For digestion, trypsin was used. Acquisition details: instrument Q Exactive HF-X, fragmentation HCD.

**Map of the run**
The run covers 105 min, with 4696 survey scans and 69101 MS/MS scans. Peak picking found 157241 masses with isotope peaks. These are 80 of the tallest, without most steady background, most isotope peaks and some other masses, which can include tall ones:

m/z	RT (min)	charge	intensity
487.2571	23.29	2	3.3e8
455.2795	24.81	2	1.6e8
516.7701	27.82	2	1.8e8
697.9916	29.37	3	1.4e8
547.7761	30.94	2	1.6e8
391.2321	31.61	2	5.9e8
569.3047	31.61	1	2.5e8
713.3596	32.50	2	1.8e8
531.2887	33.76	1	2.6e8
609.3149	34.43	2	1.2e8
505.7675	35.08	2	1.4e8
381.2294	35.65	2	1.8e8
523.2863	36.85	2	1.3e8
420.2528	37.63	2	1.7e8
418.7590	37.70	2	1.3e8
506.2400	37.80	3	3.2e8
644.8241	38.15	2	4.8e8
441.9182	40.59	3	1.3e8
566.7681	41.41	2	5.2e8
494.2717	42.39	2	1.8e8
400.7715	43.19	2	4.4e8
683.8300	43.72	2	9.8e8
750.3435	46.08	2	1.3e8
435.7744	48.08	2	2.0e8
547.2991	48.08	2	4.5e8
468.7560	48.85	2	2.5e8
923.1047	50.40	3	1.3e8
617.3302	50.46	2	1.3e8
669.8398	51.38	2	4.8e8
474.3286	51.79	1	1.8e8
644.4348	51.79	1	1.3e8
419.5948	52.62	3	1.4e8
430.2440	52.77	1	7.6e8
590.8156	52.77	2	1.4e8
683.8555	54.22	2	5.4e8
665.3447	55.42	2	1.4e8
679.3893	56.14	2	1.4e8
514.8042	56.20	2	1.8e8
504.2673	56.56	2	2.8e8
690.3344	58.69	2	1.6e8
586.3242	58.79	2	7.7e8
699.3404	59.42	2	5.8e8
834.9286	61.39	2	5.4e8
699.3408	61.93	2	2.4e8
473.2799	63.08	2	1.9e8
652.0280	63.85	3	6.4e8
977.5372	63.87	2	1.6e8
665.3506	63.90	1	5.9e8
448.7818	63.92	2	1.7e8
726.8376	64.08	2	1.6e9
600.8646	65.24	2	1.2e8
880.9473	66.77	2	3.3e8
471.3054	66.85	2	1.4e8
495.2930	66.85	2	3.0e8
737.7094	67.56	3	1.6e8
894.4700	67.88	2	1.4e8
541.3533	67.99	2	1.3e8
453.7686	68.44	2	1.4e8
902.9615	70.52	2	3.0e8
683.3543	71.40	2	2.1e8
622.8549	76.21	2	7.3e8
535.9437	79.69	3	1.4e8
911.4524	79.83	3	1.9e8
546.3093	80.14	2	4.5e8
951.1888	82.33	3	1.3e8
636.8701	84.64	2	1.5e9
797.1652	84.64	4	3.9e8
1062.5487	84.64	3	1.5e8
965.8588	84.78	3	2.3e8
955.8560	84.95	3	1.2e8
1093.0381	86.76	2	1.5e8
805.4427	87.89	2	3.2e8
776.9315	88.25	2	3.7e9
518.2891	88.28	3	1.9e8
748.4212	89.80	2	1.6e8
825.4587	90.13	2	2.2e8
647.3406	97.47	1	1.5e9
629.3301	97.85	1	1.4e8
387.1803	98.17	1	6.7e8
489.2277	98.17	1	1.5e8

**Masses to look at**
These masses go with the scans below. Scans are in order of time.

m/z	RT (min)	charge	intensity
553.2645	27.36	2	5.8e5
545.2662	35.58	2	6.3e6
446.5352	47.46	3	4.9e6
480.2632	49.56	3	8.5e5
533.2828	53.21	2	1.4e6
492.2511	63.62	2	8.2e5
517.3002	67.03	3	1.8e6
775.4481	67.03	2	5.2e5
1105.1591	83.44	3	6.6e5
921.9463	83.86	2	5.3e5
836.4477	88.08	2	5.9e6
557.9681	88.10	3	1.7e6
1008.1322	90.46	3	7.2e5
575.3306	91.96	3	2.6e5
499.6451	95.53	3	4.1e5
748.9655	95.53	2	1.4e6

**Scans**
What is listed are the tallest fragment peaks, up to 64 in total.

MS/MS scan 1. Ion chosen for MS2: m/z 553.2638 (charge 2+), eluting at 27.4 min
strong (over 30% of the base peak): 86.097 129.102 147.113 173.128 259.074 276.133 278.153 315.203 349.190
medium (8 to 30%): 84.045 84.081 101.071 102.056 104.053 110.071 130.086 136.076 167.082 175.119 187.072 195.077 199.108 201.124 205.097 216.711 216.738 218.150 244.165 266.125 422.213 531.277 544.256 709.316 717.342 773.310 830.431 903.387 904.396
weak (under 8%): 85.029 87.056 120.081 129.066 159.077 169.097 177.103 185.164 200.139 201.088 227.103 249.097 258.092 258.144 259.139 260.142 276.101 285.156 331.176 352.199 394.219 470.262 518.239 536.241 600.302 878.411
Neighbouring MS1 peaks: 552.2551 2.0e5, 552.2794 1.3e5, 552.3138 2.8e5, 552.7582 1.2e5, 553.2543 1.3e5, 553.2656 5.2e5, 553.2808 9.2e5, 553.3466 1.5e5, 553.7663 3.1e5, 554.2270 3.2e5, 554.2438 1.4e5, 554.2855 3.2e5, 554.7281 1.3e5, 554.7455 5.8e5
Rank 1: QM[Oxidation]LGETDPAK
Posterior probability: 99%
Fragment matches: 147.113 [y(1)] | 218.150 [y(2)] | 315.203 [y(3)] | 531.277 [y(5)] | 717.342 [y(7)] | 830.431 [y(8)] | 276.101 [b(2)] | 129.102 [y(1)-H2O] | 130.086 [y(1)-NH3] | 200.139 [y(2)-H2O] | 201.124 [y(2)-NH3] | 258.092 [b(2)-H2O] | 259.074 [b(2)-NH3] | 773.310 [b(7)-H2O] | 101.071 [a(1)] | 544.256 [precursor-H2O++] | 84.045 [E-H2O immonium] | 84.081 [K-NH3 immonium] | 86.097 [L/I immonium] | 102.056 [E immonium] | 104.053 [M immonium]

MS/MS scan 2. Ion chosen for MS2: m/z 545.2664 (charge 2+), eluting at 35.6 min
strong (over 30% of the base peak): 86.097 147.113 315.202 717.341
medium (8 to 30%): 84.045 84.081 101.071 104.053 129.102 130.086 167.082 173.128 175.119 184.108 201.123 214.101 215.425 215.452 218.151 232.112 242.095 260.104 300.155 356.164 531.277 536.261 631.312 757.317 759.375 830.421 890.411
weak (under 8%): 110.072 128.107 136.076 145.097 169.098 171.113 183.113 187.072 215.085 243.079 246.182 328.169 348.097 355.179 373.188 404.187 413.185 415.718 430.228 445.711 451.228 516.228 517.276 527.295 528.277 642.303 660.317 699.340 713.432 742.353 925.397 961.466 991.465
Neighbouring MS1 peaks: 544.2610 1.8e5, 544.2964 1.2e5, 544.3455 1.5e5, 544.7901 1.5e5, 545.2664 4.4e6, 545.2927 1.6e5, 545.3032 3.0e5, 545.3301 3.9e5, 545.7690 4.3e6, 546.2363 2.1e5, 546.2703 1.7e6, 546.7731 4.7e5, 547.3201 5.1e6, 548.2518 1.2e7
Against scan 1, this peptide measures about 15.99 Da lighter. Shared peaks include scan 1's y(1), y(2), y(3), y(5), y(7) and y(8). Shifted by that mass: that scan's b(2) to 260.104.
Rank 1: QMLGETDPAK
Posterior probability: 99%
Fragment matches: 147.113 [y(1)] | 218.151 [y(2)] | 315.202 [y(3)] | 430.228 [y(4)] | 531.277 [y(5)] | 660.317 [y(6)] | 717.341 [y(7)] | 830.421 [y(8)] | 415.718 [y(8)++] | 961.466 [y(9)] | 260.104 [b(2)] | 373.188 [b(3)] | 129.102 [y(1)-H2O] | 130.086 [y(1)-NH3] | 201.123 [y(2)-NH3] | 699.340 [y(7)-H2O] | 242.095 [b(2)-H2O] | 243.079 [b(2)-NH3] | 355.179 [b(3)-H2O] | 356.164 [b(3)-NH3] | 413.185 [b(4)-NH3] | 757.317 [b(7)-H2O] | 925.397 [b(9)-H2O] | 101.071 [a(1)] | 232.112 [a(2)] | 536.261 [precursor-H2O++] | 169.098 [int PA] | 171.113 [int LG] | 187.072 [int GE] | 300.155 [int LGE] | 84.045 [E-H2O immonium] | 84.081 [K-NH3 immonium] | 86.097 [L/I immonium] | 104.053 [M immonium]
Looks chimeric with: VTMQNLNDR (2+, m/z 545.77): 175.119 [y(1)] | 404.187 [y(3)] | 517.276 [y(4)] | 631.312 [y(5)] | 759.375 [y(6)] | 890.411 [y(7)] | 991.465 [y(8)]

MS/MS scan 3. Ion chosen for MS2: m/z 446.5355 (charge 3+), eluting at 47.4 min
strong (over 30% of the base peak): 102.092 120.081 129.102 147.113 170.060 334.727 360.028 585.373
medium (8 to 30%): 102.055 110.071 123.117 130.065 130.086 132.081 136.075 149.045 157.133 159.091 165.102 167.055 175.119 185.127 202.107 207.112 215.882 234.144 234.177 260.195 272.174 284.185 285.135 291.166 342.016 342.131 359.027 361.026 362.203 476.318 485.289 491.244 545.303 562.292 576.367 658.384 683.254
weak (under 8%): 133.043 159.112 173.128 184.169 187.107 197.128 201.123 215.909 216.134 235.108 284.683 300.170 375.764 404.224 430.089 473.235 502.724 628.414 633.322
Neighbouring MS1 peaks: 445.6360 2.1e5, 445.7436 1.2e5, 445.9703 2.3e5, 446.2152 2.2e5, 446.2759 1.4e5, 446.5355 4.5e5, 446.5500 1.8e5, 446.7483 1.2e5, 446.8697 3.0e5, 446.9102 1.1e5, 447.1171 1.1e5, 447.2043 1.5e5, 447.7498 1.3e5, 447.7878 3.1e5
Rank 1: WFHNDFEAGSK
Posterior probability: 99%
Fragment matches: 147.113 [y(1)] | 234.144 [y(2)] | 291.166 [y(3)] | 362.203 [y(4)] | 491.244 [y(5)] | 502.724 [y(9)++] | 129.102 [y(1)-H2O] | 130.086 [y(1)-NH3] | 216.134 [y(2)-H2O] | 473.235 [y(5)-H2O] | 683.254 [b(5)-NH3] | 342.131 [b(5)-NH3++] | 102.055 [E immonium] | 110.071 [H immonium] | 120.081 [F immonium] | 159.091 [W immonium]

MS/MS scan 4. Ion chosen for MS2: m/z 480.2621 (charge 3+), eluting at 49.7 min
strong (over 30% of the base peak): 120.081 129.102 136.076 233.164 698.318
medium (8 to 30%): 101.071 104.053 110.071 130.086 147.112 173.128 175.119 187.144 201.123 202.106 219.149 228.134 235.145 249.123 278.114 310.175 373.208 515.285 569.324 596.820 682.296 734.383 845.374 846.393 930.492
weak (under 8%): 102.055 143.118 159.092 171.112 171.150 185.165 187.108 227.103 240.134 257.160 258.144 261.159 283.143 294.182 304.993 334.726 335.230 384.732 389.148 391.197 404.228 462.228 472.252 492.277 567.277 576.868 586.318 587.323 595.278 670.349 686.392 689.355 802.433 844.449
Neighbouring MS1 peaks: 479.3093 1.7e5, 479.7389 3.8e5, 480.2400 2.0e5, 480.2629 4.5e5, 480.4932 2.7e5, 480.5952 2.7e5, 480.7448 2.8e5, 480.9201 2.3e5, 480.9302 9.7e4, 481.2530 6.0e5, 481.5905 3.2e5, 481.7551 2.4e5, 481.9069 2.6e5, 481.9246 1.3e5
Rank 1: VFYVQIQKEER
Posterior probability: 99%
Fragment matches: 175.119 [y(1)] | 689.355 [y(5)] | 802.433 [y(6)] | 930.492 [y(7)] | 515.285 [y(8)++] | 596.820 [y(9)++] | 670.349 [y(10)++] | 219.149 [a(2)] | 391.197 [int YVQ] | 101.071 [Q immonium] | 102.055 [E immonium] | 120.081 [F immonium] | 136.076 [Y immonium]

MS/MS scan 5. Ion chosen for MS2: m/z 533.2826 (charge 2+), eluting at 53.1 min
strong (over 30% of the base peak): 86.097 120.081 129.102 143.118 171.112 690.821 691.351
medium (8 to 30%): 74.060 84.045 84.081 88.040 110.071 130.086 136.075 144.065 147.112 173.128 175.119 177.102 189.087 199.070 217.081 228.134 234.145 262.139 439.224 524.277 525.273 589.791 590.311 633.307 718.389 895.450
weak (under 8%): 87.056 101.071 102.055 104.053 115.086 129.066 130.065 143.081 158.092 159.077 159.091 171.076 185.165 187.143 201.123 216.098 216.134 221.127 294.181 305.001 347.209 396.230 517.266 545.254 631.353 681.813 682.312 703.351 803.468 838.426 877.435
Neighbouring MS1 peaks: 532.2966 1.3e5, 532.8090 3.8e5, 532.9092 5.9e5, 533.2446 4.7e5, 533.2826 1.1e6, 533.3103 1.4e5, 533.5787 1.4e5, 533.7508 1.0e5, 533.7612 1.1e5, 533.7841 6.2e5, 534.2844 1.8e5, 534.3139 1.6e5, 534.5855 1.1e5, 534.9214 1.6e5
Rank 1: GLGFTGGTLDK
Posterior probability: 99%
Fragment matches: 147.112 [y(1)] | 262.139 [y(2)] | 590.311 [y(6)] | 838.426 [y(8)] | 895.450 [y(9)] | 171.112 [b(2)] | 228.134 [b(3)] | 129.102 [y(1)-H2O] | 130.086 [y(1)-NH3] | 877.435 [y(9)-H2O] | 439.224 [y(9)-H2O++] | 143.118 [a(2)] | 524.277 [precursor-H2O++] | 159.077 [int TG] | 216.098 [int TGG] | 74.060 [T immonium] | 84.081 [K-NH3 immonium] | 86.097 [L/I immonium] | 88.040 [D immonium] | 120.081 [F immonium]

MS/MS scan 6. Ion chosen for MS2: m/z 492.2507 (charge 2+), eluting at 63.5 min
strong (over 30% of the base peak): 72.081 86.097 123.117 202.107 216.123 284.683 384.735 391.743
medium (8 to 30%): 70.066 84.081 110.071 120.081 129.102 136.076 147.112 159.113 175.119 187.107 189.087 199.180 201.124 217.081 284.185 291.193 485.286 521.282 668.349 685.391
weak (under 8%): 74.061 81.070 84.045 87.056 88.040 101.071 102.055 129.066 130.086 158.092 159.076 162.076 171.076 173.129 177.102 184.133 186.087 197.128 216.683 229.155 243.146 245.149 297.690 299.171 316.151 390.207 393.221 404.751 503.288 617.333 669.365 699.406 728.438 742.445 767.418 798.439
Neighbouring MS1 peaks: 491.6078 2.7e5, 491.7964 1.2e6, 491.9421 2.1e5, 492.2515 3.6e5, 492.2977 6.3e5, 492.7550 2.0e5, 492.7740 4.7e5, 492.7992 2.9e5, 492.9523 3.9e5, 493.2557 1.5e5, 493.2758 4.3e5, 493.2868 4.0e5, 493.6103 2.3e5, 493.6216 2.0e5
Rank 1: TDVFQAFR
Posterior probability: 80%
Fragment matches: 175.119 [y(1)] | 393.221 [y(3)] | 521.282 [y(4)] | 668.349 [y(5)] | 767.418 [y(6)] | 217.081 [b(2)] | 316.151 [b(3)] | 158.092 [y(1)-NH3] | 74.061 [a(1)] | 189.087 [a(2)] | 72.081 [V immonium] | 84.045 [Q-NH3 immonium] | 88.040 [D immonium] | 101.071 [Q immonium] | 120.081 [F immonium]

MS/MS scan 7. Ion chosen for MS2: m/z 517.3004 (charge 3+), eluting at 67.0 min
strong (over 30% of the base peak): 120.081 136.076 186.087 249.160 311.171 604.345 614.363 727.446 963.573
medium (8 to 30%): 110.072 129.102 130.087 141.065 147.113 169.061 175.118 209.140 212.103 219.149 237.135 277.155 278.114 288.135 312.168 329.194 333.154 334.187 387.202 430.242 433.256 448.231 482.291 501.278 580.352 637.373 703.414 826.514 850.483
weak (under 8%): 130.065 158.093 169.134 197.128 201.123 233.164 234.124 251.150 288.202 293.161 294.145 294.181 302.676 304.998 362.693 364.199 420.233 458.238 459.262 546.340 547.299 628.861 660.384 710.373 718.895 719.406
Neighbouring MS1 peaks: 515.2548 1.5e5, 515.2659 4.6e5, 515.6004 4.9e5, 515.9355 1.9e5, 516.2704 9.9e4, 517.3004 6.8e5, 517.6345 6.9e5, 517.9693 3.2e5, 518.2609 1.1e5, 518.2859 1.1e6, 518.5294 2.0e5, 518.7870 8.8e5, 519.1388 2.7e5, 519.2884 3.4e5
Rank 1: LYNPVHVIIATPGR
Posterior probability: 99%
Fragment matches: 175.118 [y(1)] | 329.194 [y(3)] | 430.242 [y(4)] | 501.278 [y(5)] | 614.363 [y(6)] | 727.446 [y(7)] | 826.514 [y(8)] | 963.573 [y(9)] | 482.291 [y(9)++] | 580.352 [y(11)++] | 637.373 [y(12)++] | 277.155 [b(2)] | 362.693 [b(6)++] | 158.093 [y(1)-NH3] | 312.168 [y(3)-NH3] | 628.861 [y(12)-NH3++] | 249.160 [a(2)] | 169.134 [int PV-CO] | 197.128 [int PV] | 209.140 [int VH-CO] | 212.103 [int NP] | 237.135 [int VH] | 278.114 [int YN] | 311.171 [int NPV] | 334.187 [int PVH] | 433.256 [int PVHV] | 448.231 [int NPVH] | 546.340 [int PVHVI] | 110.072 [H immonium] | 136.076 [Y immonium]
Looks chimeric with: ANFVPNVFK (2+, m/z 518.29): 147.113 [y(1)] | 186.087 [b(2)] | 294.181 [y(2)] | 333.154 [b(3)] | 604.345 [y(5)] | 703.414 [y(6)] | 850.483 [y(7)]

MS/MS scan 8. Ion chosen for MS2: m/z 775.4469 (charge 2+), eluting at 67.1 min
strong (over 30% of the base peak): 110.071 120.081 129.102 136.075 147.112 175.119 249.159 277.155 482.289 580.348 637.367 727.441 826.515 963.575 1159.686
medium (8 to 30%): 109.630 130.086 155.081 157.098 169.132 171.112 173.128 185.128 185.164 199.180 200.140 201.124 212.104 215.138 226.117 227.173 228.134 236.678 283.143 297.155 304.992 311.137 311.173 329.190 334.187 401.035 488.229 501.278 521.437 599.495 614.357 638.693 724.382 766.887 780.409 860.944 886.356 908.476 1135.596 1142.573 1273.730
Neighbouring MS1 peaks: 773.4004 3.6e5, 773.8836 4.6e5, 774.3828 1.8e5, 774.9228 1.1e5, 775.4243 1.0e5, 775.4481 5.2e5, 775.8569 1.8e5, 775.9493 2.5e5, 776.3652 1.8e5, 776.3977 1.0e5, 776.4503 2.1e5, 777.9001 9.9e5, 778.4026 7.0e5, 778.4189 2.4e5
Same neutral mass as scan 7, at another charge and at about the same time. The peaks in common include that scan's y(5), y(6), y(7), y(8), y(9), y(9)++, y(11)++ and y(12)++.
Rank 1: LYNPVHVIIATPGR
Posterior probability: 99%
Fragment matches: 175.119 [y(1)] | 329.190 [y(3)] | 501.278 [y(5)] | 614.357 [y(6)] | 727.441 [y(7)] | 826.515 [y(8)] | 963.575 [y(9)] | 482.289 [y(9)++] | 1159.686 [y(11)] | 580.348 [y(11)++] | 1273.730 [y(12)] | 637.367 [y(12)++] | 277.155 [b(2)] | 724.382 [b(6)] | 249.159 [a(2)] | 155.081 [int PG] | 185.128 [int IA] | 199.180 [int II-CO] | 212.104 [int NP] | 227.173 [int II] | 334.187 [int PVH] | 110.071 [H immonium] | 136.075 [Y immonium]

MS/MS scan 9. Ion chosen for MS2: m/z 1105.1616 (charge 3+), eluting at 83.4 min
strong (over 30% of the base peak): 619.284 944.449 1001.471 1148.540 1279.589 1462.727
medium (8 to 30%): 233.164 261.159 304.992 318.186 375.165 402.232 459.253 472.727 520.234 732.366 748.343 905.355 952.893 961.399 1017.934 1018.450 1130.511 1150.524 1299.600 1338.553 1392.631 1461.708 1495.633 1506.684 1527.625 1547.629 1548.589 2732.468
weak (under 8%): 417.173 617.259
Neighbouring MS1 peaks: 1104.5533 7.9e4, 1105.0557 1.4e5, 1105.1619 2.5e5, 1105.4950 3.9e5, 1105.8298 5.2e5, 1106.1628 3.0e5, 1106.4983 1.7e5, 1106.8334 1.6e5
Rank 1: FPSGLDQKDMHGDSEYNIMFGPDIC[Carbamidomethyl]GPGTK
Posterior probability: 90%
Fragment matches: 402.232 [y(4)] | 459.253 [y(5)] | 619.284 [y(6)] | 732.366 [y(7)] | 944.449 [y(9)] | 472.727 [y(9)++] | 1001.471 [y(10)] | 1148.540 [y(11)] | 1279.589 [y(12)] | 1506.684 [y(14)] | 961.399 [b(17)++] | 1017.934 [b(18)++] | 1130.511 [y(11)-H2O] | 952.893 [b(17)-NH3++] | 375.165 [int KDM] | 417.173 [int FGPD] | 520.234 [int EYNI]

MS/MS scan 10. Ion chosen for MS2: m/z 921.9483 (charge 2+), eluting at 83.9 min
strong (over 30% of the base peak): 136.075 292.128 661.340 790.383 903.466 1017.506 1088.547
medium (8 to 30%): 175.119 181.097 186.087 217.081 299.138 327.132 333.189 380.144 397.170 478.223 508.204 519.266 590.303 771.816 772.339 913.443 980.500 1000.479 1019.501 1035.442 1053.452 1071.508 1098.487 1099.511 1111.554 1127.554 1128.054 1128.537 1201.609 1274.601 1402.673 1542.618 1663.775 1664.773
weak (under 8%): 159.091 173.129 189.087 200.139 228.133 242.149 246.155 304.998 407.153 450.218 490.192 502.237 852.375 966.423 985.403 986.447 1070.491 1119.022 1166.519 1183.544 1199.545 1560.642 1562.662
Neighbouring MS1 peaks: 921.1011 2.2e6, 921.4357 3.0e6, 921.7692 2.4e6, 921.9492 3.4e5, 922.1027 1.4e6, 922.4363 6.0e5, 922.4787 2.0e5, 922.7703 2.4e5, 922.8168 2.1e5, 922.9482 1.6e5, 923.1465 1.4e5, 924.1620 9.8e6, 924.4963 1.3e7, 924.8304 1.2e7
Rank 1: YYIQYMSGFDNSLLK at M+1
Posterior probability: 70%
Fragment matches: 980.500 [y(9)] | 1274.601 [y(11)] | 1402.673 [y(12)] | 327.132 [b(2)] | 299.138 [a(2)] | 136.075 [Y immonium]

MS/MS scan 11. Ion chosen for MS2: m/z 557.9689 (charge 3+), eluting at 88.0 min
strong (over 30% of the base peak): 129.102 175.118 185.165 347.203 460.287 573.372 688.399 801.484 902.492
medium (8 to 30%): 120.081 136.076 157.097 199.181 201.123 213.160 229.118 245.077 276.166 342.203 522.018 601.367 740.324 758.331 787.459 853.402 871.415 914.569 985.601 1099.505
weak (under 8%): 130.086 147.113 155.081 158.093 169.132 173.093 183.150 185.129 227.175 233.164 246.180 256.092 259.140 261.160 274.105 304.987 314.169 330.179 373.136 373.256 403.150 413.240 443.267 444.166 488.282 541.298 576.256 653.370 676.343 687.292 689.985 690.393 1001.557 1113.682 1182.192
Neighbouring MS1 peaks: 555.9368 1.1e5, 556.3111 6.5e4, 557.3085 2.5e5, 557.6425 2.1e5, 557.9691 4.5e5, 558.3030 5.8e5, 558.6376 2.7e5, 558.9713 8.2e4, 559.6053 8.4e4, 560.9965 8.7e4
Rank 1: GVGTDEQALIDILATR
Posterior probability: 99%
Fragment matches: 175.118 [y(1)] | 276.166 [y(2)] | 347.203 [y(3)] | 460.287 [y(4)] | 573.372 [y(5)] | 688.399 [y(6)] | 801.484 [y(7)] | 914.569 [y(8)] | 985.601 [y(9)] | 157.097 [b(2)] | 687.292 [b(7)] | 758.331 [b(8)] | 871.415 [b(9)] | 158.093 [y(1)-NH3] | 259.140 [y(2)-NH3] | 330.179 [y(3)-NH3] | 443.267 [y(4)-NH3] | 740.324 [b(8)-H2O] | 853.402 [b(9)-H2O] | 129.102 [a(2)] | 155.081 [int AT-H2O] | 173.093 [int AT] | 185.129 [int AL] | 199.181 [int LI-CO] | 201.123 [int ID-CO] | 227.175 [int LI] | 229.118 [int ID] | 245.077 [int DE] | 256.092 [int GTD-H2O] | 274.105 [int GTD] | 342.203 [int LID] | 373.136 [int DEQ] | 413.240 [int ALID]

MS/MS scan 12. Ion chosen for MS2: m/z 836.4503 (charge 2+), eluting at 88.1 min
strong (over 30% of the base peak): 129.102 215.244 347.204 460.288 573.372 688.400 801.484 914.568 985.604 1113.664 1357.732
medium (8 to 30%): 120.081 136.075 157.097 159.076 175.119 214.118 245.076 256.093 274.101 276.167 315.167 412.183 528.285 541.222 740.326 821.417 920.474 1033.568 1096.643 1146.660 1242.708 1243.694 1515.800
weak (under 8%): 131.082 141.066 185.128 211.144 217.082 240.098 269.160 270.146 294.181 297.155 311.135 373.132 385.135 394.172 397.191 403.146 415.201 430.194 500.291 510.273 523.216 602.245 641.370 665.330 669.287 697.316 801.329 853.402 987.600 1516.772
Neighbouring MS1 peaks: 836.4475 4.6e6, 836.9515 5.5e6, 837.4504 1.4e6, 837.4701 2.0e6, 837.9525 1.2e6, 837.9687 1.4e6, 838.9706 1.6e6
Same neutral mass as scan 11, at another charge and at about the same time. The peaks in common include scan 11's y(2), y(3), y(4), y(5), y(6), y(7), y(8) and y(9).
Rank 1: GVGTDEQALIDILATR
Posterior probability: 99%
Fragment matches: 175.119 [y(1)] | 276.167 [y(2)] | 347.204 [y(3)] | 460.288 [y(4)] | 573.372 [y(5)] | 688.400 [y(6)] | 801.484 [y(7)] | 914.568 [y(8)] | 985.604 [y(9)] | 1113.664 [y(10)] | 1242.708 [y(11)] | 1357.732 [y(12)] | 1515.800 [y(14)] | 157.097 [b(2)] | 214.118 [b(3)] | 315.167 [b(4)] | 430.194 [b(5)] | 1096.643 [y(10)-NH3] | 297.155 [b(4)-H2O] | 412.183 [b(5)-H2O] | 541.222 [b(6)-H2O] | 669.287 [b(7)-H2O] | 740.326 [b(8)-H2O] | 853.402 [b(9)-H2O] | 129.102 [a(2)] | 131.082 [int GT-CO] | 141.066 [int GT-H2O] | 159.076 [int GT] | 185.128 [int AL] | 217.082 [int TD] | 245.076 [int DE] | 256.093 [int GTD-H2O] | 274.101 [int GTD] | 403.146 [int GTDE]

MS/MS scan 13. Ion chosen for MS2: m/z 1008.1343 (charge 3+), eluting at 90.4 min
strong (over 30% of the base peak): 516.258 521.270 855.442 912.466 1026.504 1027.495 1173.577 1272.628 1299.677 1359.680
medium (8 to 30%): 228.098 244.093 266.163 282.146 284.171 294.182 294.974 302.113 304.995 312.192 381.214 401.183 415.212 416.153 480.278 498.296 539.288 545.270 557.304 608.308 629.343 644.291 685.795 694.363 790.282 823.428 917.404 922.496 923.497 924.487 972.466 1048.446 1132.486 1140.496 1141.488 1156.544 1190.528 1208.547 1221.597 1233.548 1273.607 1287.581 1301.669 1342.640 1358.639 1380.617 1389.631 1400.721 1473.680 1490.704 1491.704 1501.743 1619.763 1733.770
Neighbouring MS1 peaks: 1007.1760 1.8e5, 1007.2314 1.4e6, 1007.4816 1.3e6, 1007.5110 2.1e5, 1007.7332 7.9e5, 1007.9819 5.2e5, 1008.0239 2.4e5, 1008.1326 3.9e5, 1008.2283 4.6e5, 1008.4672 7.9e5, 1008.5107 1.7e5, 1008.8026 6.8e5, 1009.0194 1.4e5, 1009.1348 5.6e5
Rank 1: GSTPTLSVWNDMNEMSVFNGPEITMHK
Posterior probability: 99%
Fragment matches: 284.171 [y(2)] | 415.212 [y(3)] | 516.258 [y(4)] | 629.343 [y(5)] | 855.442 [y(7)] | 912.466 [y(8)] | 1026.504 [y(9)] | 1173.577 [y(10)] | 1272.628 [y(11)] | 1359.680 [y(12)] | 1490.704 [y(13)] | 1619.763 [y(14)] | 1733.770 [y(15)] | 1140.496 [y(19)++] | 1233.548 [y(21)++] | 557.304 [b(6)] | 266.163 [y(2)-H2O] | 1156.544 [y(10)-NH3] | 1342.640 [y(12)-NH3] | 1473.680 [y(13)-NH3] | 1380.617 [y(24)-NH3++] | 228.098 [b(3)-H2O] | 539.288 [b(6)-H2O] | 244.093 [int NE] | 294.182 [int PTL-H2O] | 312.192 [int PTL] | 498.296 [int PTLSV] | 1491.704 [y(13) iso1]

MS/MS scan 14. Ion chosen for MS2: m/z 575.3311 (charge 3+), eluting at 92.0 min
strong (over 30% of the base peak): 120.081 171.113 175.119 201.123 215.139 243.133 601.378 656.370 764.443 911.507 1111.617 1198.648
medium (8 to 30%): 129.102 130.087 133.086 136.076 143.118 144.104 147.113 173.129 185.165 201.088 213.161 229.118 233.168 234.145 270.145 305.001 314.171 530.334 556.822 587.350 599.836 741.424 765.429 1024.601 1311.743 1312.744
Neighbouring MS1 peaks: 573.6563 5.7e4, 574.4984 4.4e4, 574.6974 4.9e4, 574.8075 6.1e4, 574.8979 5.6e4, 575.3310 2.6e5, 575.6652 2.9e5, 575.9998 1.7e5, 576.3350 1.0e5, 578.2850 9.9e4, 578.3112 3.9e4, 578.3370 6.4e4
Rank 1: LEAVLSSIFYALNKR
Posterior probability: 99%
Fragment matches: 175.119 [y(1)] | 530.334 [y(4)] | 601.378 [y(5)] | 764.443 [y(6)] | 911.507 [y(7)] | 1024.601 [y(8)] | 1111.617 [y(9)] | 1198.648 [y(10)] | 599.836 [y(10)++] | 1311.743 [y(11)] | 656.370 [y(11)++] | 741.424 [y(13)++] | 243.133 [b(2)] | 314.171 [b(3)] | 215.139 [a(2)] | 143.118 [int AV-CO] | 171.113 [int AV] | 173.129 [int LS-CO] | 185.165 [int VL-CO] | 201.088 [int EA] | 201.123 [int LS] | 213.161 [int VL] | 120.081 [F immonium] | 136.076 [Y immonium] | 1312.744 [y(11) iso1]

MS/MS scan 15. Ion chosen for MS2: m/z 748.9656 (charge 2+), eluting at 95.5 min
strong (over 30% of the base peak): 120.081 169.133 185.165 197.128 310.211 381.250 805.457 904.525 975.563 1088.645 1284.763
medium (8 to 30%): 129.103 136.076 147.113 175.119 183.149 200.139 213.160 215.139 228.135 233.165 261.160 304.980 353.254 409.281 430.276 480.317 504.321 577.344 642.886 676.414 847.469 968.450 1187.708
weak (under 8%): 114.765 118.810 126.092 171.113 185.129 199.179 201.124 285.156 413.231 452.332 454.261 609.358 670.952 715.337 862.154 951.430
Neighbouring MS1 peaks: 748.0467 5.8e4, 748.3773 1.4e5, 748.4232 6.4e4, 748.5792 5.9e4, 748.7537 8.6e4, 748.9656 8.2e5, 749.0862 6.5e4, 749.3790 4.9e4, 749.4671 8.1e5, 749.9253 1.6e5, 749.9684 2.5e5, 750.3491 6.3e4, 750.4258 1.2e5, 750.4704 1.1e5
Rank 1: VIPVLAVEVFGVVR
Posterior probability: 99%
Fragment matches: 175.119 [y(1)] | 430.276 [y(4)] | 577.344 [y(5)] | 676.414 [y(6)] | 805.457 [y(7)] | 904.525 [y(8)] | 975.563 [y(9)] | 1088.645 [y(10)] | 1187.708 [y(11)] | 1284.763 [y(12)] | 642.886 [y(12)++] | 213.160 [b(2)] | 310.211 [b(3)] | 409.281 [b(4)] | 185.165 [a(2)] | 169.133 [int PV-CO] | 171.113 [int AV] | 185.129 [int LA] | 197.128 [int PV] | 381.250 [int PVLA] | 480.317 [int PVLAV] | 609.358 [int PVLAVE] | 120.081 [F immonium]

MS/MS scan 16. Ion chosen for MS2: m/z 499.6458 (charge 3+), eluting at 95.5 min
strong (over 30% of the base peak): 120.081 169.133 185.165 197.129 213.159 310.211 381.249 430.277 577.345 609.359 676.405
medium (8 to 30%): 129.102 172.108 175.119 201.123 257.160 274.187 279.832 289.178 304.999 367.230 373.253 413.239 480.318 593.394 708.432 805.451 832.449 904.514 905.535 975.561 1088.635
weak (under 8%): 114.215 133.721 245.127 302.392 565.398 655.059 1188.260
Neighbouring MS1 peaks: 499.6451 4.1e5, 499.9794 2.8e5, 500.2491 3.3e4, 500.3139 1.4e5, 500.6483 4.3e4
Same neutral mass as scan 15, at another charge and at about the same time. The peaks in common include scan 15's y(1), y(4), y(5), y(6), y(7), y(8), y(9) and y(10).
Rank 1: VIPVLAVEVFGVVR
Posterior probability: 99%
Fragment matches: 175.119 [y(1)] | 274.187 [y(2)] | 373.253 [y(3)] | 430.277 [y(4)] | 577.345 [y(5)] | 289.178 [y(5)++] | 676.405 [y(6)] | 805.451 [y(7)] | 904.514 [y(8)] | 975.561 [y(9)] | 1088.635 [y(10)] | 213.159 [b(2)] | 310.211 [b(3)] | 593.394 [b(6)] | 257.160 [y(2)-NH3] | 185.165 [a(2)] | 169.133 [int PV-CO] | 197.129 [int PV] | 381.249 [int PVLA] | 413.239 [int LAVE] | 480.318 [int PVLAV] | 609.359 [int PVLAVE] | 120.081 [F immonium]

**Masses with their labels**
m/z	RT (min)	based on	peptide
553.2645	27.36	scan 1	QM[Oxidation]LGETDPAK
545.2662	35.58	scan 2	QMLGETDPAK
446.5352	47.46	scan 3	WFHNDFEAGSK
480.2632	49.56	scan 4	VFYVQIQKEER
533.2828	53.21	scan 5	GLGFTGGTLDK
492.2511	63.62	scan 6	TDVFQAFR (uncertain)
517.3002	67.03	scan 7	LYNPVHVIIATPGR
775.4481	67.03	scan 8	LYNPVHVIIATPGR
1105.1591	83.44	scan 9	FPSGLDQKDMHGDSEYNIMFGPDIC[Carbamidomethyl]GPGTK
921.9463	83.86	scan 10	YYIQYMSGFDNSLLK at M+1 (uncertain)
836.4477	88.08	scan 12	GVGTDEQALIDILATR
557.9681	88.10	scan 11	GVGTDEQALIDILATR
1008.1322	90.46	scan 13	GSTPTLSVWNDMNEMSVFNGPEITMHK
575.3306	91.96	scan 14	LEAVLSSIFYALNKR
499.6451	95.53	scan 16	VIPVLAVEVFGVVR
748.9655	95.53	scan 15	VIPVLAVEVFGVVR